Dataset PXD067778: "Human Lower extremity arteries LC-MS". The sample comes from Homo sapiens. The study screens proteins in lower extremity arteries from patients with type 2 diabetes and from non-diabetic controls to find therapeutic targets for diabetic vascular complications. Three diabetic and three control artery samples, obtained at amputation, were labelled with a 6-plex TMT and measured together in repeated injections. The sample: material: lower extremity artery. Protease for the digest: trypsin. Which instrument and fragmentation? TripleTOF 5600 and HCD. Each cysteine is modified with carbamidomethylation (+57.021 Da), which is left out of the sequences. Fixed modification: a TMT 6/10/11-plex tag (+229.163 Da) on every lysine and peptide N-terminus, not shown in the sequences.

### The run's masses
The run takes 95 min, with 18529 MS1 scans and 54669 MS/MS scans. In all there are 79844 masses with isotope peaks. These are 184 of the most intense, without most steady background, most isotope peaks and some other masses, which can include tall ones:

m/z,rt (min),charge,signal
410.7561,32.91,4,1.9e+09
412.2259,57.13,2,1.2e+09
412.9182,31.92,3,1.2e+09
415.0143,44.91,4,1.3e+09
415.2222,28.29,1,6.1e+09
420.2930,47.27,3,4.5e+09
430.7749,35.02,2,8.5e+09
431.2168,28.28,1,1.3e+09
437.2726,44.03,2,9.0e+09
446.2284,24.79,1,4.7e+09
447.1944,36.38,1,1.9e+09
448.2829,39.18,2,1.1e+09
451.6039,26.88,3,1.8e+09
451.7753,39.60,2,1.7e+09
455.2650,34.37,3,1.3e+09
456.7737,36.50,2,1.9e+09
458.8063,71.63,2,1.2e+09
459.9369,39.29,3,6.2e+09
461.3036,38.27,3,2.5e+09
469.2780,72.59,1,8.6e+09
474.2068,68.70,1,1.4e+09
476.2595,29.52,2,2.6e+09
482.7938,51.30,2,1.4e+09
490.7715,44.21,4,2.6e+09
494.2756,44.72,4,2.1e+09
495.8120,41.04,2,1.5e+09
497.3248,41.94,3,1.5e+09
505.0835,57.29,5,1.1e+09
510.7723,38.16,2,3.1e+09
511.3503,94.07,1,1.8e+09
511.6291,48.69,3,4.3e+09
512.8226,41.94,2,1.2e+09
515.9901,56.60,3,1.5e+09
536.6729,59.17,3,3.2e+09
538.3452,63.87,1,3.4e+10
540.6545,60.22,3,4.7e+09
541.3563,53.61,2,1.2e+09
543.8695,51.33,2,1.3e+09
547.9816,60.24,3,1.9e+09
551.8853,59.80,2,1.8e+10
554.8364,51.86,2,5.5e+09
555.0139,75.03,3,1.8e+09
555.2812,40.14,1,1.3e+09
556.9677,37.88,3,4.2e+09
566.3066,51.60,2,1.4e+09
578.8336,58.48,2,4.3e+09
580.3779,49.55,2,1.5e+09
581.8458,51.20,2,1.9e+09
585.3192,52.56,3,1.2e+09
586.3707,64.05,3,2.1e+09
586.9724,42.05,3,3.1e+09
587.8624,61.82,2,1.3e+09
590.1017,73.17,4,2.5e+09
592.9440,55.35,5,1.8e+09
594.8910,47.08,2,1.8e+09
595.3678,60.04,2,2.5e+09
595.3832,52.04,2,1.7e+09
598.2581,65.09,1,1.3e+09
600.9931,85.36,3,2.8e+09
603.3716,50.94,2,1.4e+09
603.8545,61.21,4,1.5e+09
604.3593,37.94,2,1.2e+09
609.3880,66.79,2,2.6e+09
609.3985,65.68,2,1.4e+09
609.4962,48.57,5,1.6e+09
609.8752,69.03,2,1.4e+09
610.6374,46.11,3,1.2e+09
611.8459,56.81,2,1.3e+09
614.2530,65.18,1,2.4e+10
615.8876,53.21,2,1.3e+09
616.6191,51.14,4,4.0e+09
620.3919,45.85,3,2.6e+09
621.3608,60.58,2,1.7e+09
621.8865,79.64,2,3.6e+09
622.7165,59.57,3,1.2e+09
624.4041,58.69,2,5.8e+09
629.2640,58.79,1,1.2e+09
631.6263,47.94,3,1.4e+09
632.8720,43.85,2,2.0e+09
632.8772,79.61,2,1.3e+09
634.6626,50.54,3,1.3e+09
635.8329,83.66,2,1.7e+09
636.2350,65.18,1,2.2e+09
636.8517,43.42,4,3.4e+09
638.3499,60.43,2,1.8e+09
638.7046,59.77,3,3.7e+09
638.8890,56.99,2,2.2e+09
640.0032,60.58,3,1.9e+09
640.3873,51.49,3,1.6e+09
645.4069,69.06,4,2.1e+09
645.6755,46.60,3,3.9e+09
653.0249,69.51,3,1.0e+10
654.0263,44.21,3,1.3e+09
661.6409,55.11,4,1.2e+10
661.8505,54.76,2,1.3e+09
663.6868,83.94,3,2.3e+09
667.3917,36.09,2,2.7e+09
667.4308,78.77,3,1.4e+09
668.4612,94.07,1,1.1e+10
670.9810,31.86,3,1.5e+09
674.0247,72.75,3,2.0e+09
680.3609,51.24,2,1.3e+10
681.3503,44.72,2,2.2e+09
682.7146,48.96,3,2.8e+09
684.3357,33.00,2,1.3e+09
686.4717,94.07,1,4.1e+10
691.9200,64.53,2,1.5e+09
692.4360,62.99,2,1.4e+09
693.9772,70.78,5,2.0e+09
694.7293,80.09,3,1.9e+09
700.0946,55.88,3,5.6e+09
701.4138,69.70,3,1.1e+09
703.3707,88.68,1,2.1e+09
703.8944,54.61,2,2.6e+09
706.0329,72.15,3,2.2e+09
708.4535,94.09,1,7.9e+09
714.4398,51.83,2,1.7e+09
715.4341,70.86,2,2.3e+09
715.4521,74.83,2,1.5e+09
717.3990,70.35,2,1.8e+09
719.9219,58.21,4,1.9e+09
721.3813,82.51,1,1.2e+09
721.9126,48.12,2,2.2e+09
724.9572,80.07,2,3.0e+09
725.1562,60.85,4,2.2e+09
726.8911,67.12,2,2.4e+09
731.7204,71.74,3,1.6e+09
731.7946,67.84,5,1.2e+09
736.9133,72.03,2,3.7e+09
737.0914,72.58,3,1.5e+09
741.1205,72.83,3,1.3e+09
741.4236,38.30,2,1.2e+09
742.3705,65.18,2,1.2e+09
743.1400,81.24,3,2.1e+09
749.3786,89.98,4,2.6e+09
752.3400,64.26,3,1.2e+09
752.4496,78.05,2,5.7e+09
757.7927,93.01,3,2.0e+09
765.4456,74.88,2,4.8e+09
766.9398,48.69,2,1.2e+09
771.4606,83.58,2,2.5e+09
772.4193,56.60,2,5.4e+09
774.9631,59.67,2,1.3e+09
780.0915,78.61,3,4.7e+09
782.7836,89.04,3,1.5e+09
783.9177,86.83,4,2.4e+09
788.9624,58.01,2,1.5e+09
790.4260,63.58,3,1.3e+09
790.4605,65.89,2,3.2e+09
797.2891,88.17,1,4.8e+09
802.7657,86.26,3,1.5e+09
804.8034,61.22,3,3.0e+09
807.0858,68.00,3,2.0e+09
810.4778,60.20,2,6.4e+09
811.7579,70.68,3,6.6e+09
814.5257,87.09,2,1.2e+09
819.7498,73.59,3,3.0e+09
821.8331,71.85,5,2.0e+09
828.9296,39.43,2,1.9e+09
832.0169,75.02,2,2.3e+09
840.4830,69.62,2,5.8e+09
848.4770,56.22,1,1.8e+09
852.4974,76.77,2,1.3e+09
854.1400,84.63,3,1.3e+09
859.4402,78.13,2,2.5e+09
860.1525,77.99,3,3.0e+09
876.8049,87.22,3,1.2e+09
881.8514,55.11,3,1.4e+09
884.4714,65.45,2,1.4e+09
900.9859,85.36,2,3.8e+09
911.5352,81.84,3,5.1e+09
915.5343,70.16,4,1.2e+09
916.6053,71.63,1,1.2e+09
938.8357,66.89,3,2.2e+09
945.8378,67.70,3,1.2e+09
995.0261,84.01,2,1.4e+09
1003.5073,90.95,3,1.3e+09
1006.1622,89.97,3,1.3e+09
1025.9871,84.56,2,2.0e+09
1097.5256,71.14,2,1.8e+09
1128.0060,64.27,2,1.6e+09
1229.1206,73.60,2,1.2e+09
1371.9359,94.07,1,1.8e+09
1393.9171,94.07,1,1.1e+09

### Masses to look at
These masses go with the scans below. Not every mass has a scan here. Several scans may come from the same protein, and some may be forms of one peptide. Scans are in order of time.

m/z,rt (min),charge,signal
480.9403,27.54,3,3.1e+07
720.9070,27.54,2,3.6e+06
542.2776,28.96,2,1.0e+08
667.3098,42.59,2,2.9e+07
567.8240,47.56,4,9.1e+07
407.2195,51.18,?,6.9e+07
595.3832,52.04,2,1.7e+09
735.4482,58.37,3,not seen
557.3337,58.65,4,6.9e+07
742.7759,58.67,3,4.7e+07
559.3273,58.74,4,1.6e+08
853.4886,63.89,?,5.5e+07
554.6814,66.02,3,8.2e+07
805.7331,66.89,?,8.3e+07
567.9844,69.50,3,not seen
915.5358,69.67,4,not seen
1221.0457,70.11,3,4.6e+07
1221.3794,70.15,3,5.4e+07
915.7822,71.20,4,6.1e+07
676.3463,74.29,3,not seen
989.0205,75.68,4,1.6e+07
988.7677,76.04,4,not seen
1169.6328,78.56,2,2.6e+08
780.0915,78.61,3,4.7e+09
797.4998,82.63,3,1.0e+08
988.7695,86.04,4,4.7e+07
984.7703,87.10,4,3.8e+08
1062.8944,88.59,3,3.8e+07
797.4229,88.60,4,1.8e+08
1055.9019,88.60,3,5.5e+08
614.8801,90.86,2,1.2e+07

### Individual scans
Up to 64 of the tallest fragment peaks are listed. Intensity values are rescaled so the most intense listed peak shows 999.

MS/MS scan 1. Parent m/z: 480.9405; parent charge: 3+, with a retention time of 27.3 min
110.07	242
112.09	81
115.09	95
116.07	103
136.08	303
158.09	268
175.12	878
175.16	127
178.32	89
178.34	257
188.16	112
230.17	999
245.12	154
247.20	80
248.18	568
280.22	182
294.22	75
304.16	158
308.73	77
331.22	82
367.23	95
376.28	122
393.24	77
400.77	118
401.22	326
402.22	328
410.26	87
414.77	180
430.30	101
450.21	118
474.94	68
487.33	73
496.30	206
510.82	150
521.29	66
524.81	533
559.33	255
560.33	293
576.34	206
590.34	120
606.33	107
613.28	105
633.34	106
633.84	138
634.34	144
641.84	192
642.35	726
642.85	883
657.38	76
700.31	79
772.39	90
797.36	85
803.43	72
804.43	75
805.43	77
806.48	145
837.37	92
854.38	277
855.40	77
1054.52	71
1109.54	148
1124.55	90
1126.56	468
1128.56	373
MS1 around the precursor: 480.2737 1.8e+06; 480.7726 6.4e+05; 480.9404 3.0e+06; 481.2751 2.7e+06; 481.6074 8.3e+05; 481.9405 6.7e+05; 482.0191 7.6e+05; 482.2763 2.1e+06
Match: KGPSYGMSR
How sure: 0.99
Protein: Transgelin (TAGLN, Q01995)
Fragment ions:
230.17 → tag ion
175.12 → y1
524.81 → b6^2
136.08 → Imm-Y
854.38 → y8
158.09 → y1-17
496.30 → b5^2
414.77 → b4^2
245.12 → y2-17
590.34 → b7^2
450.21 → y4
613.28 → y5
797.36 → y7
112.09 → Imm-R-17
700.31 → y6
294.22 → b1^2
474.94 → precursor-18^3

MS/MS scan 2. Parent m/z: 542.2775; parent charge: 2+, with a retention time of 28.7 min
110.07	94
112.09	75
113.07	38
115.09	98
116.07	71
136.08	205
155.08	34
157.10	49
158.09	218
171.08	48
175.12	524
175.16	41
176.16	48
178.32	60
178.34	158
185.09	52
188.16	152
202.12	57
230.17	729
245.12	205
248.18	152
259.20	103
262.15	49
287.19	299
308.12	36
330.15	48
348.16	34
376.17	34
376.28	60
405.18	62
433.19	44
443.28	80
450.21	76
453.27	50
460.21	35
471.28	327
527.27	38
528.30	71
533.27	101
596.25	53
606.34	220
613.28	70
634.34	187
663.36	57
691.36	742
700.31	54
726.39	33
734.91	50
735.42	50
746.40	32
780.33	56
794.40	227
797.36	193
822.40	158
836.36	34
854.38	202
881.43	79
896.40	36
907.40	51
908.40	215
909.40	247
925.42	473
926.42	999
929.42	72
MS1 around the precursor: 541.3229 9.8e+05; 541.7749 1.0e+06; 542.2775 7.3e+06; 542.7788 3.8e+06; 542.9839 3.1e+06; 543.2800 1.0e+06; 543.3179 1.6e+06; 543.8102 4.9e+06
Relative to scan 1, the neutral mass is about 357.26 Da lighter. Shared peaks include scan 1's y1, y4, y5, y6 and y7.
Match: GPSYGMSR
How sure: 0.99
Protein: Transgelin (TAGLN, Q01995)
Fragment ions:
691.36 → b5
230.17 → tag ion
175.12 → y1
471.28 → b3
287.19 → b1
794.40 → a6
606.34 → a4
158.09 → y1-17
245.12 → y2-17
136.08 → Imm-Y
797.36 → y7
634.34 → b4
822.40 → b6
259.20 → a1
533.27 → precursor-18^2
443.28 → a3
450.21 → y4
112.09 → Imm-R-17
613.28 → y5
405.18 → internal PSYG
663.36 → a5
780.33 → y7-17
700.31 → y6
596.25 → y5-17
185.09 → internal PS
453.27 → b3-18
157.10 → internal PS-28
262.15 → y2
330.15 → internal PSY-18
433.19 → y4-17
308.12 → internal SYG
348.16 → internal PSY
376.17 → y3-17

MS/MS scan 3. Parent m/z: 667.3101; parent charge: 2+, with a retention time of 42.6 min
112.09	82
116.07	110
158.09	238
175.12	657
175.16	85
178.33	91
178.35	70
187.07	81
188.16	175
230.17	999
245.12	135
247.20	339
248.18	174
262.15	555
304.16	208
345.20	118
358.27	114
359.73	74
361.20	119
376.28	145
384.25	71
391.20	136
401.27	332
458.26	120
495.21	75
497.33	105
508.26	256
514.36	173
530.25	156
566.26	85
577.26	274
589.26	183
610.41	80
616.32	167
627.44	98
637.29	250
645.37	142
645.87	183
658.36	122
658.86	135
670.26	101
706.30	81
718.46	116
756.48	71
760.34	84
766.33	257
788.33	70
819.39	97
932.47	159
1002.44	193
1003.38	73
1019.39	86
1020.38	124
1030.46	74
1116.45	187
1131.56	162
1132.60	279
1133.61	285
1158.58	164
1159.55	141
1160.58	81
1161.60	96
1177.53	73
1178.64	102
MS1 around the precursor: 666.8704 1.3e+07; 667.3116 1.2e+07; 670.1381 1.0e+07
Match: YDEELEER with a sodium ion in place of a proton (+21.982 Da); the site is not settled
How sure: 0.40
Protein: Transgelin (TAGLN, Q01995), if the peptide is right
Fragment ions:
230.17 → tag ion
175.12 → y1
158.09 → y1-17
304.16 → y2
530.25 → b2
760.34 → a4
112.09 → Imm-R-17
1030.46 → b6
788.33 → b4

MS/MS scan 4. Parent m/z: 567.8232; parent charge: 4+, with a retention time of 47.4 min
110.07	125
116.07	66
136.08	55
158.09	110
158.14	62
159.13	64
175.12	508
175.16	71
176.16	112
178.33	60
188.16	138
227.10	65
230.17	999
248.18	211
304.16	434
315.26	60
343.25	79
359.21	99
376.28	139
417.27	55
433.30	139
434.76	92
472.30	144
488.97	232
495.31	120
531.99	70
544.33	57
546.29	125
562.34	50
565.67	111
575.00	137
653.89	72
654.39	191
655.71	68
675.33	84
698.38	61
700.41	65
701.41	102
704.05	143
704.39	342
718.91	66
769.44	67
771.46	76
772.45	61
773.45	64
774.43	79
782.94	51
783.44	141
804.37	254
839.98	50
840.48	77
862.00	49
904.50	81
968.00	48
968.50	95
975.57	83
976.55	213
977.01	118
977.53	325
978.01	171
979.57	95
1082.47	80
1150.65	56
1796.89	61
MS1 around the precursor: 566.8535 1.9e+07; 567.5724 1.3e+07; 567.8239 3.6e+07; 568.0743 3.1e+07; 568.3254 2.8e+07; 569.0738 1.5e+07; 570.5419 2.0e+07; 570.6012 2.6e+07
Match: IEKKYDEELEER
How sure: 0.99
Protein: Transgelin (TAGLN, Q01995)
Fragment ions:
230.17 → tag ion
175.12 → y1
304.16 → y2
804.37 → y6
488.97 → b6^3
472.30 → b2
575.00 → b8^3
546.29 → y4
158.09 → y1-17
675.33 → y5
1082.47 → y8
343.25 → b1
531.99 → b7^3
655.71 → b10^3
315.26 → a1
136.08 → Imm-Y
862.00 → b8^2

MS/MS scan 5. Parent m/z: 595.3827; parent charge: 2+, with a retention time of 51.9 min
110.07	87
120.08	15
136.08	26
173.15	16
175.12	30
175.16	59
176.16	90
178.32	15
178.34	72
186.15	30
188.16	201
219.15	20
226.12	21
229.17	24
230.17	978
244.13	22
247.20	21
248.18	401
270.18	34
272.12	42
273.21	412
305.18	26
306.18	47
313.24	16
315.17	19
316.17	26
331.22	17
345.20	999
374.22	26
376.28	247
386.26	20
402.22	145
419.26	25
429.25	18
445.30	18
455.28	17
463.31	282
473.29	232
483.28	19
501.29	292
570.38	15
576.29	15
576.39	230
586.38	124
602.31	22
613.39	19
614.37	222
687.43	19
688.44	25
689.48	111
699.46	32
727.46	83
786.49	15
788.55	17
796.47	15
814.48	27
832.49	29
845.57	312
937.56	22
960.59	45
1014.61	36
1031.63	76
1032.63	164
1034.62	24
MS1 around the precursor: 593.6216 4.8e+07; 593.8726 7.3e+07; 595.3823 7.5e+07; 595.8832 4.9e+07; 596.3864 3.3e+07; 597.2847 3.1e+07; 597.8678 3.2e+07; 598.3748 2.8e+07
Match: N(deam)GVILSK
How sure: 0.99
Protein: Transgelin (TAGLN, Q01995)
Fragment ions:
345.20 → b1
230.17 → tag ion
845.57 → y6
501.29 → b3
463.31 → y2
376.28 → y1
473.29 → a3
576.39 → y3
614.37 → b4
402.22 → b2
586.38 → precursor-18^2
689.48 → y4
727.46 → b5
270.18 → internal GVI
699.46 → a5
814.48 → b6
374.22 → a2
386.26 → y5-17^2
483.28 → b3-18
445.30 → y2-18
788.55 → y5
786.49 → a6

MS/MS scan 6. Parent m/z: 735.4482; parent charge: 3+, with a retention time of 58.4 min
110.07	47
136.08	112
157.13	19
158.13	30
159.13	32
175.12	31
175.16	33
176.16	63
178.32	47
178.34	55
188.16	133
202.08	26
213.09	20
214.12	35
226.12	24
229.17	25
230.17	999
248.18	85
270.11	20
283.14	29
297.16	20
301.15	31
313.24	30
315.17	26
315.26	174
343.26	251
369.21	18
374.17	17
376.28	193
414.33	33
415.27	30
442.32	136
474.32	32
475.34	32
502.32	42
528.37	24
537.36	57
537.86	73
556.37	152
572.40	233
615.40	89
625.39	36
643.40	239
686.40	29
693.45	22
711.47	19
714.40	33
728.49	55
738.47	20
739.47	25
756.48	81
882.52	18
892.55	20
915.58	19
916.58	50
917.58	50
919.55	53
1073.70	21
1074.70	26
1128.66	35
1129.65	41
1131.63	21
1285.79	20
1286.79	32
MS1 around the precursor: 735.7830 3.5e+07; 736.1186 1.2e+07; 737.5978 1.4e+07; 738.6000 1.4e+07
Match: LVNSLYPDGSKPVK
How sure: 0.99
Protein: Transgelin (TAGLN, Q01995)
Fragment ions:
230.17 → tag ion
343.26 → b1
643.40 → b4
572.40 → y3
376.28 → y1
315.26 → a1
556.37 → b3
442.32 → b2
136.08 → Imm-Y
615.40 → a4
756.48 → b5
537.86 → y6^2 iso1
537.36 → y6^2
728.49 → a5
919.55 → b6
502.32 → internal GSK
625.39 → b4-18
214.12 → internal VN
714.40 → internal PDGSK
414.33 → a2
475.34 → y2
301.15 → internal VNS
283.14 → internal VNS-18
315.17 → internal NSL
202.08 → internal NS
1074.70 → y6 iso1
528.37 → a3
1073.70 → y6
1131.63 → b8
213.09 → internal PD
1285.79 → y8
270.11 → internal PDG
738.47 → b5-18
297.16 → internal NSL-18

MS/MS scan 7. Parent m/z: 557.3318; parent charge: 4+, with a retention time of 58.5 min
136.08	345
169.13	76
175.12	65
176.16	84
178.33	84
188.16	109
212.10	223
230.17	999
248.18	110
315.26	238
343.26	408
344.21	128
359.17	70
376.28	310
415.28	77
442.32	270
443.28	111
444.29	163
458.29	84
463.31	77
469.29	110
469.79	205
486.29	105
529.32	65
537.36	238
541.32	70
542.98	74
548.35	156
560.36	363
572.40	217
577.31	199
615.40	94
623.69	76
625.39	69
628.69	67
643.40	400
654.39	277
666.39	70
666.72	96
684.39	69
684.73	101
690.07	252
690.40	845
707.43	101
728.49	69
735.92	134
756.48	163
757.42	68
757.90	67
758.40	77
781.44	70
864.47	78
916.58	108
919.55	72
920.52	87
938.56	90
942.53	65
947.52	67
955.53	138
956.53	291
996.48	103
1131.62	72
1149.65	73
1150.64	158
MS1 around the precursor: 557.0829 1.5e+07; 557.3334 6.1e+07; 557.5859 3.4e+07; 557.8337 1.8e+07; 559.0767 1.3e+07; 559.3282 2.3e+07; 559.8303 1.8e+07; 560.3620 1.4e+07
Against scan 6, this peptide measures about 21.98 Da heavier. The peaks in common include that scan's b1, b2, b4, b5, b6, y1, y3 and y6^2.
Match: LVNSLYPDGSKPVK and a sodium ion in place of a proton (+21.982 Da), position not fixed by the fragments
How sure: 0.90
Protein: Transgelin (TAGLN, Q01995)
Fragment ions:
230.17 → tag ion
343.26 → b1
643.40 → b4
136.08 → Imm-Y
376.28 → y1
654.39 → y8^2
442.32 → b2
537.36 → y6^2
315.26 → a1
572.40 → y3
756.48 → b5
735.92 → y9^2
615.40 → a4
919.55 → b6
625.39 → b4-18
728.49 → a5
628.69 → y13^3
942.53 → y13^2

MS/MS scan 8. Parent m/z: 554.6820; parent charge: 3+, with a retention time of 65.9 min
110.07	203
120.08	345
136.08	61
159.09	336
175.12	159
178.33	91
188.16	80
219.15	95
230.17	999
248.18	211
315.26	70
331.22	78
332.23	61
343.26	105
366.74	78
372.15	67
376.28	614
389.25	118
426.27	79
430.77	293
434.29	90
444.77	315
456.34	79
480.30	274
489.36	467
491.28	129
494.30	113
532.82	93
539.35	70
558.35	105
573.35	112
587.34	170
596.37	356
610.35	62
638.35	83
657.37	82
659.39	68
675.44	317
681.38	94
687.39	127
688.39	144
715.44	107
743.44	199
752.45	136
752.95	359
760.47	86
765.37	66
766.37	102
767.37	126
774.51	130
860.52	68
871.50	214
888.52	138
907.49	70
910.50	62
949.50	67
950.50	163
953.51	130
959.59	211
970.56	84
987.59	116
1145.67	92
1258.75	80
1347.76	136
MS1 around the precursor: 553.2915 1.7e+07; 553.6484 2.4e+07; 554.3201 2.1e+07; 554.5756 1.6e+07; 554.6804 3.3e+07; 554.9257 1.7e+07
Match: GRLGFQVWLK
How sure: 0.99
Protein: Transgelin (TAGLN, Q01995)
Fragment ions:
230.17 → tag ion
376.28 → y1
489.36 → y2
596.37 → b4-17
120.08 → Imm-F
159.09 → Imm-W
675.44 → y3
444.77 → b6^2
871.50 → b6-17
959.59 → a7
743.44 → b5-17
587.34 → b8^2
888.52 → b6
774.51 → y4
987.59 → b7
494.30 → b7^2
760.47 → b5
970.56 → b7-17
426.27 → b2-17
539.35 → b3-17

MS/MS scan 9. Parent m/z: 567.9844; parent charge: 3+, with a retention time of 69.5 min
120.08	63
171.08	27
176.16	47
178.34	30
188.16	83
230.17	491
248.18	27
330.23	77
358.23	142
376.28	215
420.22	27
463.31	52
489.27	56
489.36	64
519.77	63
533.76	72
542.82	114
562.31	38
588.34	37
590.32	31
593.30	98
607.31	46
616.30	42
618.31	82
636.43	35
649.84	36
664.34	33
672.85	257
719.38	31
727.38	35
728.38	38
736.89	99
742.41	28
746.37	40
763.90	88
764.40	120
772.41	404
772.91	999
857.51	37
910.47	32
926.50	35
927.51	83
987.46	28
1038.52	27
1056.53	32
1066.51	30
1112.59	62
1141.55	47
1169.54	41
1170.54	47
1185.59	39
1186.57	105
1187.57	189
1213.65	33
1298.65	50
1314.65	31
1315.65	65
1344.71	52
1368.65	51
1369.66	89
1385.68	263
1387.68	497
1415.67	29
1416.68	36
Match: not identified

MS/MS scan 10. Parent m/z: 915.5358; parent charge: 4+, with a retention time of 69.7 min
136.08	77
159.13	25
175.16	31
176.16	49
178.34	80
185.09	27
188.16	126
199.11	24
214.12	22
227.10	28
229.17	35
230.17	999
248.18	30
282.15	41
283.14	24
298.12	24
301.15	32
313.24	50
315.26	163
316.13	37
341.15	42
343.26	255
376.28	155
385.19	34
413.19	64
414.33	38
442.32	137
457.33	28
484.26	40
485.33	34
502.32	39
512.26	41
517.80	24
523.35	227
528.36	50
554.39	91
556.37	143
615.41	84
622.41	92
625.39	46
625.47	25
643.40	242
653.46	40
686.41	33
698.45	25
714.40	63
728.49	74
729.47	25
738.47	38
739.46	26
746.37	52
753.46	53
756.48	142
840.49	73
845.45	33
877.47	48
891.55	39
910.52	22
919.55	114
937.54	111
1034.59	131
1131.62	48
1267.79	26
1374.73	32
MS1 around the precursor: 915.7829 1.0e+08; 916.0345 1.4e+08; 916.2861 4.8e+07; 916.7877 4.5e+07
Compared with scan 6, the neutral mass is about 1454.79 Da heavier. Shared peaks include that scan's b1, b2, b3, b4, b5, b6, b8 and y1.
Match: LVNSLYPDGSKPVKVPENPPSMVFK
How sure: 0.99
Protein: Transgelin (TAGLN, Q01995)
Fragment ions:
230.17 → tag ion
343.26 → b1
643.40 → b4
523.35 → y2
315.26 → a1
376.28 → y1
556.37 → b3
756.48 → b5
442.32 → b2
1034.59 → y7
919.55 → b6
937.54 → y6
622.41 → y3
554.39 → internal KPV
615.41 → a4
136.08 → Imm-Y
728.49 → a5
840.49 → y5
413.19 → internal PPSM
714.40 → internal PDGSK
753.46 → y4
1131.62 → b8
625.39 → b4-18
341.15 → internal PEN
282.15 → internal PPS
512.26 → internal PPSMV
653.46 → internal PVKV
891.55 → a6
502.32 → internal GSK
414.33 → a2
738.47 → b5-18
316.13 → internal PSM
1374.73 → y10
301.15 → internal VNS
457.33 → internal VK
227.10 → internal PE
185.09 → internal PS
739.46 → b5-17
517.80 → y7^2
283.14 → internal VNS-18
298.12 → internal PSM-18
199.11 → internal PE-28
214.12 → internal VN

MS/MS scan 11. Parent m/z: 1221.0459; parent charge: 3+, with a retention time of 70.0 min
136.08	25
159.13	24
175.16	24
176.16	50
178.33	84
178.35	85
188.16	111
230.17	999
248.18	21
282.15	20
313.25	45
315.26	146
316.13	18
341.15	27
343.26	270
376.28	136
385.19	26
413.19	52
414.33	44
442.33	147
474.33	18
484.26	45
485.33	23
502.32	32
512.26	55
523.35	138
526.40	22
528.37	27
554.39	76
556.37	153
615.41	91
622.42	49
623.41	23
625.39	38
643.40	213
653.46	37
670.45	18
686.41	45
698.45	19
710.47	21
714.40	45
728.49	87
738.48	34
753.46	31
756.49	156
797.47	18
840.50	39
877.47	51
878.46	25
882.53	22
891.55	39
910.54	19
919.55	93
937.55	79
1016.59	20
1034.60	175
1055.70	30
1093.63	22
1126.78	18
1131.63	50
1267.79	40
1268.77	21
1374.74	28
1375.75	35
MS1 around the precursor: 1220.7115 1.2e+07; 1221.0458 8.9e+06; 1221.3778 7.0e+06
Match: LVNSLYPDGSKPVKVPENPPSMVFK as its M+2 isotope
How sure: 0.99
Protein: Transgelin (TAGLN, Q01995)
Fragment ions:
230.17 → tag ion
343.26 → b1
643.40 → b4
1034.60 → y7
756.49 → b5
556.37 → b3
442.33 → b2
315.26 → a1
523.35 → y2
376.28 → y1
919.55 → b6
615.41 → a4
728.49 → a5
937.55 → y6
554.39 → internal KPV
512.26 → internal PPSMV
413.19 → internal PPSM
1131.63 → b8
622.42 → y3
714.40 → internal PDGSK
414.33 → a2
891.55 → a6
840.50 → y5
625.39 → b4-18
653.46 → internal PVKV
1375.75 → y10 iso1
738.48 → b5-18
502.32 → internal GSK
753.46 → y4
1374.74 → y10
341.15 → internal PEN
528.37 → a3
136.08 → Imm-Y
1016.59 → b7
282.15 → internal PPS
316.13 → internal PSM

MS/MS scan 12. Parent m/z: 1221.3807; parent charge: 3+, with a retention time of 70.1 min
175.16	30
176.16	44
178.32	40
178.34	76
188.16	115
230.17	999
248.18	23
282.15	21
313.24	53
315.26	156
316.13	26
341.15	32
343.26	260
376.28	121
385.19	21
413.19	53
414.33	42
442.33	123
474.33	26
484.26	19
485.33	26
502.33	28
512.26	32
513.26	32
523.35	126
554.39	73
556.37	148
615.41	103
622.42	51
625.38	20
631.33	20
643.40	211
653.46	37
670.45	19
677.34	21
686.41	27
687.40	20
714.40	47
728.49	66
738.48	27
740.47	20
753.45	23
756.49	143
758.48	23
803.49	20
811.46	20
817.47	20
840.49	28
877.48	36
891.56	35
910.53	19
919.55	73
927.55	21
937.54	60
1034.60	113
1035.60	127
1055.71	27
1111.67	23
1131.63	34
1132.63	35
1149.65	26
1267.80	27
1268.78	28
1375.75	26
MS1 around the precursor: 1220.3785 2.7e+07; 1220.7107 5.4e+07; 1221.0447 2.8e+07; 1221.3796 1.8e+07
Match: LVNSLYPDGSKPVKVPENPPSMVFK as its M+3 isotope
How sure: 0.98
Protein: Transgelin (TAGLN, Q01995)
Fragment ions:
230.17 → tag ion
343.26 → b1
643.40 → b4
315.26 → a1
556.37 → b3
756.49 → b5
1035.60 → y7 iso1
523.35 → y2
442.33 → b2
376.28 → y1
1034.60 → y7
615.41 → a4
919.55 → b6
554.39 → internal KPV
728.49 → a5
937.54 → y6
413.19 → internal PPSM
622.42 → y3
714.40 → internal PDGSK
414.33 → a2
653.46 → internal PVKV
891.56 → a6
1132.63 → b8 iso1
1131.63 → b8
341.15 → internal PEN
512.26 → internal PPSMV
502.33 → internal GSK
840.49 → y5
738.48 → b5-18
316.13 → internal PSM
753.45 → y4
282.15 → internal PPS

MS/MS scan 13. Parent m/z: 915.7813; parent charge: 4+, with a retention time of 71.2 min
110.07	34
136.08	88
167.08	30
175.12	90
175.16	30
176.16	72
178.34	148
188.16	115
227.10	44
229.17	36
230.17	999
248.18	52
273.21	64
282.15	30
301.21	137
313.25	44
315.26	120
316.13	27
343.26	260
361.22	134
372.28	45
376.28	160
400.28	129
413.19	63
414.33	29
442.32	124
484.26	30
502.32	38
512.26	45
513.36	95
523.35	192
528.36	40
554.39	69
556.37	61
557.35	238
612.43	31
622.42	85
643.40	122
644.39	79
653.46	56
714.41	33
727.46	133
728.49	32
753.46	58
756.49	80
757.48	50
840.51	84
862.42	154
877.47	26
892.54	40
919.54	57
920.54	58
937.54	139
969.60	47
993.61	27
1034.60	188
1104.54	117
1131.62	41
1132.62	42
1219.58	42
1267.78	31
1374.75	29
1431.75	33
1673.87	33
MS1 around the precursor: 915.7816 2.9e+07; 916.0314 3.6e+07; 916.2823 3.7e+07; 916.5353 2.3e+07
Against scan 10, this peptide measures about 0.98 Da heavier. Shared peaks include scan 10's b2, y1, y2, y3, y4, y6, y7 and y10. Shifted by that mass: scan 10's b3 to 557.35, b4 to 644.39, b5 to 757.48, b6 to 920.54, b8 to 1132.62.
Match: LVN(deam)SLYPDGSKPVKVPENPPSMVFK
How sure: 0.85
Protein: Transgelin (TAGLN, Q01995)
Fragment ions:
230.17 → tag ion
343.26 → b1
557.35 → b3
523.35 → y2
1034.60 → y7
376.28 → y1
937.54 → y6
442.32 → b2
315.26 → a1
136.08 → Imm-Y
622.42 → y3
644.39 → b4
554.39 → internal KPV
413.19 → internal PPSM
753.46 → y4
920.54 → b6
919.54 → y6-18
653.46 → internal PVKV
757.48 → b5
512.26 → internal PPSMV
1132.62 → b8
1131.62 → y8-17
892.54 → a6
502.32 → internal GSK
714.41 → internal PDGSK
282.15 → internal PPS
1374.75 → y10
414.33 → a2
316.13 → internal PSM

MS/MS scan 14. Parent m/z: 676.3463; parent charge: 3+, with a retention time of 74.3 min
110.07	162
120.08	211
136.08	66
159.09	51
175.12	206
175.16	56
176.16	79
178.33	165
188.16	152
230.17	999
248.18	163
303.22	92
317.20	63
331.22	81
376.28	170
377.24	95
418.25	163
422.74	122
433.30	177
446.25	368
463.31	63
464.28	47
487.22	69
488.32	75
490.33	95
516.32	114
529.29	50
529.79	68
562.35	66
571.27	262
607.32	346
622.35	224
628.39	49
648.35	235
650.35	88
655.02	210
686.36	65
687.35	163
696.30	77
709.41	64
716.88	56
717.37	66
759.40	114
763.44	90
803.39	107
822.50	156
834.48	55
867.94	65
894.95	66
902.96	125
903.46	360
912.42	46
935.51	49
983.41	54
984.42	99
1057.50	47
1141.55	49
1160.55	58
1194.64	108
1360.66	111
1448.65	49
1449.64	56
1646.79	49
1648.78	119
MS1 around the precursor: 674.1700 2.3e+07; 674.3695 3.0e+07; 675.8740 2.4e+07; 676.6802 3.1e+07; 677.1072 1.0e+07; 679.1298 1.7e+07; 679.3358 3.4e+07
Match: TDM(ox)FQTVDLFEGK with a sodium ion in place of a proton (+21.982 Da); the site is not settled
How sure: 0.90
Protein: Transgelin (TAGLN, Q01995)
Fragment ions:
230.17 → tag ion
446.25 → b2
120.08 → Imm-F
655.02 → precursor-64^3
433.30 → y2
376.28 → y1
418.25 → a2
822.50 → y5
303.22 → a1
331.22 → b1
529.79 → y7^2
562.35 → y3
709.41 → y4
529.29 → b3-64
1448.65 → b10-17

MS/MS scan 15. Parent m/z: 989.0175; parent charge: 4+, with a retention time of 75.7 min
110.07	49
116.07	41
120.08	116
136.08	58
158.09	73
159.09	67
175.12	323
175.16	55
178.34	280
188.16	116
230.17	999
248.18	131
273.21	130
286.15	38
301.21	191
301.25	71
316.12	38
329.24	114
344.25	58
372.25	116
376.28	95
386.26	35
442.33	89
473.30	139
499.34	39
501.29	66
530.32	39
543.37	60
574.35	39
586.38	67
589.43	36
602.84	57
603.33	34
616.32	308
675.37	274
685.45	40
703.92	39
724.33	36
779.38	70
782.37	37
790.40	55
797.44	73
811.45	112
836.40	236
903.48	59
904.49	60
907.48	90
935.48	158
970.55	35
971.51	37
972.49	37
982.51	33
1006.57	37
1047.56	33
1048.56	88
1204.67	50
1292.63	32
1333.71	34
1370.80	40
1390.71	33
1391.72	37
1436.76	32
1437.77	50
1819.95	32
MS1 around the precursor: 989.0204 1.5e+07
Match: AAEDYGVIKTDM(ox)FQTVDLFEGKDMAAVQR as its M+1 isotope
How sure: 0.90
Lower-ranked matches: AAEDYGVIKTDM(ox)FQ(deam)TVDLFEGKDMAAVQR, 0.05
Deamidation and a 13C precursor both add about 1 Da.
Protein: Transgelin (TAGLN, Q01995)
Fragment ions for the leading candidate:
230.17 → tag ion
175.12 → y1
616.32 → b4
675.37 → y6
836.40 → b6
301.21 → b1
935.48 → b7
473.30 → a3
273.21 → a1
120.08 → Imm-F
372.25 → b2
811.45 → b11^2
907.48 → a7
1048.56 → b8
797.44 → y12^2
158.09 → y1-17
779.38 → b5
501.29 → b3
904.49 → y14^2
136.08 → Imm-Y
344.25 → a2
602.84 → y9^2
790.40 → y7
1204.67 → y9
530.32 → internal GKD
574.35 → internal KTD
316.12 → internal AED
286.15 → y2-17
1333.71 → y10
603.33 → y14^3

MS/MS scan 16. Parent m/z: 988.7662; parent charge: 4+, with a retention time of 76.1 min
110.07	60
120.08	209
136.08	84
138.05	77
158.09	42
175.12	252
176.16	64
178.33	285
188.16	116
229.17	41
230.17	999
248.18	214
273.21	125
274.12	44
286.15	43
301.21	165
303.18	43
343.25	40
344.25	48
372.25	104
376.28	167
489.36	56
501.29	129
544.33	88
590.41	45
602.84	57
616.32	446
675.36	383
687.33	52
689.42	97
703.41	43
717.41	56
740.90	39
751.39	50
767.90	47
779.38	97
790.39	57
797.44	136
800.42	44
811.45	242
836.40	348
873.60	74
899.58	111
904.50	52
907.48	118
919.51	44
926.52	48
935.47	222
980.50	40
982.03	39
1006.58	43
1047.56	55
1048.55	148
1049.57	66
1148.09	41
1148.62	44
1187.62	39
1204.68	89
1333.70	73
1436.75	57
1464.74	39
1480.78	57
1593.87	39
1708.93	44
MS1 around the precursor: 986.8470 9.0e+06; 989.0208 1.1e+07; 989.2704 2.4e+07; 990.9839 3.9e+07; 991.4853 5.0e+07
Match: AAEDYGVIKTDM(ox)FQTVDLFEGKDMAAVQR
How sure: 0.99
Protein: Transgelin (TAGLN, Q01995)
Fragment ions:
230.17 → tag ion
616.32 → b4
675.36 → y6
836.40 → b6
175.12 → y1
811.45 → b11^2
935.47 → b7
120.08 → Imm-F
301.21 → b1
1048.55 → b8
797.44 → y12^2
501.29 → b3
273.21 → a1
907.48 → a7
372.25 → b2
779.38 → b5
1204.68 → y9
544.33 → y5
136.08 → Imm-Y
1333.70 → y10
1480.78 → y11
602.84 → y9^2
790.39 → y7
904.50 → y14^2
751.39 → a5
344.25 → a2
274.12 → internal MAA
303.18 → y2
286.15 → y2-17
703.41 → b9^2
158.09 → y1-17
740.90 → y11^2
1593.87 → y12

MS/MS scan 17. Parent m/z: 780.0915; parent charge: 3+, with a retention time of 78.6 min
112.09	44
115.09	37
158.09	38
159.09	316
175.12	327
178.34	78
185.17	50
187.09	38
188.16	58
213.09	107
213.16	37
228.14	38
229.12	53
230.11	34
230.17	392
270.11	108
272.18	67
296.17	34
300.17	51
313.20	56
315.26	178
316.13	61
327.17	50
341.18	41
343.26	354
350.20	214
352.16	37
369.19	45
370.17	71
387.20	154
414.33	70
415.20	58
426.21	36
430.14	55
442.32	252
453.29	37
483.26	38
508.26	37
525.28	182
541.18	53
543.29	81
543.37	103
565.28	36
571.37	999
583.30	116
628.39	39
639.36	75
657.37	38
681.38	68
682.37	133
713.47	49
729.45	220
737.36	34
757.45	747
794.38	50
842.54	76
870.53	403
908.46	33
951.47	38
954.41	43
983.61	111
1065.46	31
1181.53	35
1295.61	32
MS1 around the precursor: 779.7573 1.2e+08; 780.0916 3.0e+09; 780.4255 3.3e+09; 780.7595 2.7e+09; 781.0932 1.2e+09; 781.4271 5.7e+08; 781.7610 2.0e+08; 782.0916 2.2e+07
Match: LVEWIIVQCGPDVGRPDR
How sure: 0.99
Protein: Transgelin (TAGLN, Q01995)
Fragment ions:
571.37 → b3
757.45 → b4
870.53 → b5
230.17 → tag ion
343.26 → b1
175.12 → y1
159.09 → Imm-W
442.32 → b2
729.45 → a4
350.20 → y6^2
525.28 → internal PDVGR
315.26 → a1
387.20 → y3
682.37 → y6-17
583.30 → y5-17
983.61 → b6
270.11 → internal GPD
213.09 → internal PD
543.37 → a3
842.54 → a5
370.17 → y3-17
414.33 → a2
681.38 → y6-18
272.18 → internal WI-28
316.13 → internal EW
415.20 → internal VEW
313.20 → internal VGR
430.14 → internal CGPD
229.12 → internal VE
300.17 → internal WI
185.17 → internal IV-28
369.19 → y3-18
112.09 → Imm-R-17
158.09 → y1-17
228.14 → internal VQ
951.47 → y9-17
213.16 → internal IV
426.21 → internal GRPD

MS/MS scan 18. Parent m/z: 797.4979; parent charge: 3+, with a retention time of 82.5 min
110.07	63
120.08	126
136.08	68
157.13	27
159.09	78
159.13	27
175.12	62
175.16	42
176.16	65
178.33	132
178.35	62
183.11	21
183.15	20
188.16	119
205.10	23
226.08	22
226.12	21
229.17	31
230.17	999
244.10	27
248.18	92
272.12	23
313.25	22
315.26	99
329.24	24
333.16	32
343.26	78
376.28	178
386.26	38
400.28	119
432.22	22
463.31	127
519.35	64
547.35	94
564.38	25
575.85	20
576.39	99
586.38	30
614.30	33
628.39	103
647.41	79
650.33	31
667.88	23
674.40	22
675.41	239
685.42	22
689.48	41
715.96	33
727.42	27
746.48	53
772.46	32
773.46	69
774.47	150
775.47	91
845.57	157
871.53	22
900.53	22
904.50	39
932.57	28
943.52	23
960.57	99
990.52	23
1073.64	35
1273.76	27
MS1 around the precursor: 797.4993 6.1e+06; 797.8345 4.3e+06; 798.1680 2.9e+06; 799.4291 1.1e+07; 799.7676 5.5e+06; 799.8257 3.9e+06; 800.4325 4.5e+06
Against scan 5, the neutral mass is about 1200.72 Da heavier. Recurring here: that scan's y1, y2, y3, y4 and y6.
Match: LGFQVWLKN(deam)GVILSK
How sure: 0.90
Protein: Transgelin (TAGLN, Q01995)
Fragment ions:
230.17 → tag ion
675.41 → b4
376.28 → y1
845.57 → y6
774.47 → b5
463.31 → y2
120.08 → Imm-F
400.28 → b2
576.39 → y3
315.26 → a1
547.35 → b3
647.41 → a4
343.26 → b1
159.09 → Imm-W
773.46 → b9^2
519.35 → a3
746.48 → a5
689.48 → y4
386.26 → y5-17^2
1073.64 → b7
715.96 → b8^2
333.16 → internal GFQ
772.46 → internal WLKN(deam)
586.38 → internal LKN(deam)
272.12 → internal N(deam)GV

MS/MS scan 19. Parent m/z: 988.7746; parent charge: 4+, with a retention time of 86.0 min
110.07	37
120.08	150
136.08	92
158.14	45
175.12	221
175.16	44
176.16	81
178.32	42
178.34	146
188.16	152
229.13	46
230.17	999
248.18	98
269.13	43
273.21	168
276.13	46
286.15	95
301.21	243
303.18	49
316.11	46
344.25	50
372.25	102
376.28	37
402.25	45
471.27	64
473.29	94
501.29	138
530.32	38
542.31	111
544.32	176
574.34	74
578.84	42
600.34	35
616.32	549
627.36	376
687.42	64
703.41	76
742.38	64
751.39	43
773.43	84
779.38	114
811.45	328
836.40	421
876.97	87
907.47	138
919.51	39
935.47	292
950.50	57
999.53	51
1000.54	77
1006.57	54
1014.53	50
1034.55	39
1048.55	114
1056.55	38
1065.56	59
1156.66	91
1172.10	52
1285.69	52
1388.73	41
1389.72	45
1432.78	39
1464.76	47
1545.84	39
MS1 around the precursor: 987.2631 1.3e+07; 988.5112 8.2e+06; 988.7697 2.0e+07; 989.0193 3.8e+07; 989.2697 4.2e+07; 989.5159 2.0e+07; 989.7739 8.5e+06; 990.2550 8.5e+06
Same precursor as scan 16, but 10 min later. A modification may sit on another residue here, which would move the fragments between the two sites. The peaks in common include scan 16's b6, b7, b8, b9^2, b11^2, y1, y2 and y5.
Match: AAEDYGVIKTDMFQTVDLFEGKDM(ox)AAVQR
How sure: 0.90
Protein: Transgelin (TAGLN, Q01995)
Fragment ions:
230.17 → tag ion
616.32 → b4
836.40 → b6
627.36 → y6-64
811.45 → b11^2
935.47 → b7
301.21 → b1
175.12 → y1
544.32 → y5
273.21 → a1
120.08 → Imm-F
501.29 → b3
907.47 → a7
1048.55 → b8
779.38 → b5
372.25 → b2
286.15 → y2-17
473.29 → internal KD
136.08 → Imm-Y
1156.66 → y9-64
876.97 → b12^2
703.41 → b9^2
574.34 → internal KTD
687.42 → internal IKTD
742.38 → y7-64
950.50 → b13^2
1172.10 → b17^2
1014.53 → b14^2
344.25 → a2
303.18 → y2
316.11 → internal AED
276.13 → internal FQ
402.25 → y3
751.39 → a5
1432.78 → y11-64
1056.55 → b15-17^2

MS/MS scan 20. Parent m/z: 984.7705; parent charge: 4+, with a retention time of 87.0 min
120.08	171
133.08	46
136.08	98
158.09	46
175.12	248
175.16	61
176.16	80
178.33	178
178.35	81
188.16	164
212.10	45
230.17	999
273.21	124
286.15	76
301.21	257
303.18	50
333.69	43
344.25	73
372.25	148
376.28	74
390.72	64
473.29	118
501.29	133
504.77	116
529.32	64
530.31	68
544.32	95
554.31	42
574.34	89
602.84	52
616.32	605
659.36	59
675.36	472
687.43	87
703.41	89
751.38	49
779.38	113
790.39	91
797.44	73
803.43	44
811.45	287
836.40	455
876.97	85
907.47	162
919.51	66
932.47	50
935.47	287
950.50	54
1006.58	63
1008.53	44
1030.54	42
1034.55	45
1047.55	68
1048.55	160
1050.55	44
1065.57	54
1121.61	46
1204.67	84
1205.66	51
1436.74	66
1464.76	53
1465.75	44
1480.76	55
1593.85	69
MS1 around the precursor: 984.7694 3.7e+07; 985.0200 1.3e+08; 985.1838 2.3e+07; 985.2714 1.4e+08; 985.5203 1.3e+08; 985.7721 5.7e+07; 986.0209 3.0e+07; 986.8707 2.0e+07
Against scan 16, this peptide measures about 15.98 Da lighter. The peaks in common include that scan's y1, y2, y5, y6, y7, y9, y9^2 and y12^2.
Match: AAEDYGVIKTDMFQTVDLFEGKDMAAVQR
How sure: 0.99
Protein: Transgelin (TAGLN, Q01995)
Fragment ions:
230.17 → tag ion
616.32 → b4
675.36 → y6
836.40 → b6
811.45 → b11^2
935.47 → b7
301.21 → b1
175.12 → y1
120.08 → Imm-F
907.47 → a7
1048.55 → b8
372.25 → b2
501.29 → b3
273.21 → a1
473.29 → y4
779.38 → b5
136.08 → Imm-Y
544.32 → y5
790.39 → y7
574.34 → internal KTD
703.41 → b9^2
687.43 → internal IKTD
876.97 → b12^2
1204.67 → y9
286.15 → y2-17
797.44 → y12^2
344.25 → a2
530.31 → internal GKD
950.50 → b13^2
602.84 → y9^2
303.18 → y2
751.38 → a5
158.09 → y1-17
1030.54 → b8-18

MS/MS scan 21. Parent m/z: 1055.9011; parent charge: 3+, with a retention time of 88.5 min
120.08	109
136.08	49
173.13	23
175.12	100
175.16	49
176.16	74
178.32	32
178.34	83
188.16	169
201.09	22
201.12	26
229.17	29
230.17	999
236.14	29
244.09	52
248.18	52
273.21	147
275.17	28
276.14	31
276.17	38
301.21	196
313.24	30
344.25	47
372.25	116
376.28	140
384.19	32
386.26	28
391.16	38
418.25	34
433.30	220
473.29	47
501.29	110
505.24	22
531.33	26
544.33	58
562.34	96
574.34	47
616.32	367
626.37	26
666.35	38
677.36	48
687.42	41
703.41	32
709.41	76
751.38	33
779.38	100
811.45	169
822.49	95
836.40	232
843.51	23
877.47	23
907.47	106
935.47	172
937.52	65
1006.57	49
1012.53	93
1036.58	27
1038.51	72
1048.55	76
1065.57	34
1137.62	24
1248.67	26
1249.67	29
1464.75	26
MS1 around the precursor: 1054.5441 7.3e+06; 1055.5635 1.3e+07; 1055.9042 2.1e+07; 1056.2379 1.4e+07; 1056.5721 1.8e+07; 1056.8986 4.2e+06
Match: AAEDYGVIKTDMFQTVDLFEGK as its M+1 isotope
How sure: 0.99
Protein: Transgelin (TAGLN, Q01995)
Fragment ions:
230.17 → tag ion
616.32 → b4
836.40 → b6
433.30 → y2
301.21 → b1
935.47 → b7
811.45 → b11^2
273.21 → a1
376.28 → y1
372.25 → b2
501.29 → b3
120.08 → Imm-F
907.47 → a7
779.38 → b5
562.34 → y3
822.49 → y5
709.41 → y4
1048.55 → b8
937.52 → y6
544.33 → y3-18
136.08 → Imm-Y
344.25 → a2
574.34 → internal KTD
473.29 → a3
687.42 → internal IKTD
751.38 → a5
703.41 → b9^2
276.14 → internal FQ
1249.67 → y9-17 iso1
1036.58 → y7
1248.67 → y9-17
201.12 → internal TV
173.13 → internal TV-28
201.09 → internal AE

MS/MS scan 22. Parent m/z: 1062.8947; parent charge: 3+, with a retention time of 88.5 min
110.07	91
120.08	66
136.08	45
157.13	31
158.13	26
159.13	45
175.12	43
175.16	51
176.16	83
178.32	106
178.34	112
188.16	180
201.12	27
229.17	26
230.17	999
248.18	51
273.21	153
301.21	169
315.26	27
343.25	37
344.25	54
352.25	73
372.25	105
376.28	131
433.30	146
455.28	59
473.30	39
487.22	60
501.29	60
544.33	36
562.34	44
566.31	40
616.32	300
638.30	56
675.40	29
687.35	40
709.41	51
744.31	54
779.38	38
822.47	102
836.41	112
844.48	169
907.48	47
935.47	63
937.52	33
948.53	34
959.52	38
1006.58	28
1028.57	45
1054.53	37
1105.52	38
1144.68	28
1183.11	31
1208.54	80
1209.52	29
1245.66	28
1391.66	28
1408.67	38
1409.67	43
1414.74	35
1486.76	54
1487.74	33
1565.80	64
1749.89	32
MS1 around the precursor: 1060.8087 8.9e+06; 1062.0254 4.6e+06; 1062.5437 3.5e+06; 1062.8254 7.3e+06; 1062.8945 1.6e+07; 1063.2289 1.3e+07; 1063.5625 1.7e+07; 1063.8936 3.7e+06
Relative to scan 20, the neutral mass is about 749.39 Da lighter. The peaks in common include that scan's b1, b2, b3, b4, b5, b6 and b7.
Match: AAEDYGVIKTDMFQTVDLFEGK plus a sodium ion in place of a proton (+21.982 Da), site not determined
How sure: 0.90
Protein: Transgelin (TAGLN, Q01995)
Fragment ions:
230.17 → tag ion
616.32 → b4
301.21 → b1
273.21 → a1
433.30 → y2
376.28 → y1
836.41 → b6
372.25 → b2
120.08 → Imm-F
1565.80 → y11
935.47 → b7
501.29 → b3
344.25 → a2
709.41 → y4
907.48 → a7
136.08 → Imm-Y
562.34 → y3
473.30 → a3
959.52 → y6
779.38 → b5
544.33 → y3-18
1183.11 → b17^2

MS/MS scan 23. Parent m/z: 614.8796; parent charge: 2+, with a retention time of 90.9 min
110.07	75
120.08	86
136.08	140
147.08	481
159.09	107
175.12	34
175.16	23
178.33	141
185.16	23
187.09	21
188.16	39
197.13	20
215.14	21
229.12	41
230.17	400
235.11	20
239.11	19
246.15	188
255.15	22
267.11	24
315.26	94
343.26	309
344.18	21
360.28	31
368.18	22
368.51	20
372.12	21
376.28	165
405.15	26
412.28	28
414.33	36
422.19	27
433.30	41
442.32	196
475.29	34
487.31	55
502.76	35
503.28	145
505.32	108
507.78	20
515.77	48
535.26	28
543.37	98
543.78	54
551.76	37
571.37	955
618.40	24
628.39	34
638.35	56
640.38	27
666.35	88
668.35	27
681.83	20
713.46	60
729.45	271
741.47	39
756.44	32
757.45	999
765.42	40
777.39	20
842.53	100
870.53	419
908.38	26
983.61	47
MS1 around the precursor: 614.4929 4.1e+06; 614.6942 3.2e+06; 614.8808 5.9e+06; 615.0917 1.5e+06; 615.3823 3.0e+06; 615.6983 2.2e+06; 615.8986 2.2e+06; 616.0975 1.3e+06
Compared with scan 17, the neutral mass is about 1109.51 Da lighter. Recurring here: scan 17's b1, b2, b3, b4, b5 and b6.
Match: LVEWIIVQ
How sure: 0.99
Protein: Transgelin (TAGLN, Q01995)
Fragment ions:
757.45 → b4
571.37 → b3
147.08 → y1
870.53 → b5
230.17 → tag ion
343.26 → b1
729.45 → a4
442.32 → b2
246.15 → y2
159.09 → Imm-W
842.53 → a5
543.37 → a3
315.26 → a1
983.61 → b6
229.12 → y2-17
414.33 → a2

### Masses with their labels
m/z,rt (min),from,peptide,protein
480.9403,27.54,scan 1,KGPSYGMSR,TAGLN
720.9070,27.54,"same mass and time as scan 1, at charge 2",KGPSYGMSR,TAGLN
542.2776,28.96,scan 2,GPSYGMSR,TAGLN
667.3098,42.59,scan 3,"YDEELEER, carrying a sodium ion in place of a proton (+21.982 Da) at an undetermined site (only a guess)","TAGLN, if the peptide is right"
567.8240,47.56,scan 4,IEKKYDEELEER,TAGLN
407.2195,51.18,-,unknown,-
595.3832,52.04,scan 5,N(deam)GVILSK,TAGLN
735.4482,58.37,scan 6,LVNSLYPDGSKPVK,TAGLN
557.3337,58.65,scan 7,"LVNSLYPDGSKPVK plus a sodium ion in place of a proton (+21.982 Da), site not determined",TAGLN
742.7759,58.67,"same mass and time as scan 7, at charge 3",LVNSLYPDGSKPVK + a sodium ion in place of a proton (+21.982 Da) (site open),TAGLN
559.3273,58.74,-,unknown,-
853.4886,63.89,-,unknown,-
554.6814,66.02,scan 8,GRLGFQVWLK,TAGLN
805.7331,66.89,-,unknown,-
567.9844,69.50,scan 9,unknown,-
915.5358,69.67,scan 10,LVNSLYPDGSKPVKVPENPPSMVFK,TAGLN
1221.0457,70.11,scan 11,LVNSLYPDGSKPVKVPENPPSMVFK as its M+2 isotope,TAGLN
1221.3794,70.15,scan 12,LVNSLYPDGSKPVKVPENPPSMVFK as its M+3 isotope,TAGLN
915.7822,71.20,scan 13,LVN(deam)SLYPDGSKPVKVPENPPSMVFK,TAGLN
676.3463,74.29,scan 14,"TDM(ox)FQTVDLFEGK and a sodium ion in place of a proton (+21.982 Da), position not fixed by the fragments",TAGLN
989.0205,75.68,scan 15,AAEDYGVIKTDM(ox)FQTVDLFEGKDMAAVQR as its M+1 isotope,TAGLN
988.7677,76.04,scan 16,AAEDYGVIKTDM(ox)FQTVDLFEGKDMAAVQR,TAGLN
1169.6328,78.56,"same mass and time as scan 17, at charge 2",LVEWIIVQCGPDVGRPDR,TAGLN
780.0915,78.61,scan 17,LVEWIIVQCGPDVGRPDR,TAGLN
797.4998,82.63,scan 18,LGFQVWLKN(deam)GVILSK,TAGLN
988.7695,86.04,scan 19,AAEDYGVIKTDMFQTVDLFEGKDM(ox)AAVQR,TAGLN
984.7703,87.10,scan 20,AAEDYGVIKTDMFQTVDLFEGKDMAAVQR,TAGLN
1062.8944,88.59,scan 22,"AAEDYGVIKTDMFQTVDLFEGK plus a sodium ion in place of a proton (+21.982 Da), site not determined",TAGLN
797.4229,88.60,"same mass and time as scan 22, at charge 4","AAEDYGVIKTDMFQTVDLFEGK and a sodium ion in place of a proton (+21.982 Da), position not fixed by the fragments",TAGLN
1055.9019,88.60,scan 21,AAEDYGVIKTDMFQTVDLFEGK as its M+1 isotope,TAGLN
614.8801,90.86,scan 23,LVEWIIVQ,TAGLN

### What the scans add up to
- Scans 1, 2, 4, 5, 6, 7, 8, 10, 11, 12, 13, 14, 15, 16, 17, 18, 19, 20, 21, 22 and 23: 13 peptides of Transgelin (TAGLN, Q01995). These scans cover residues 4-12, 18-89 and 100-128 of its 201 residues. Scan 3 may belong here too.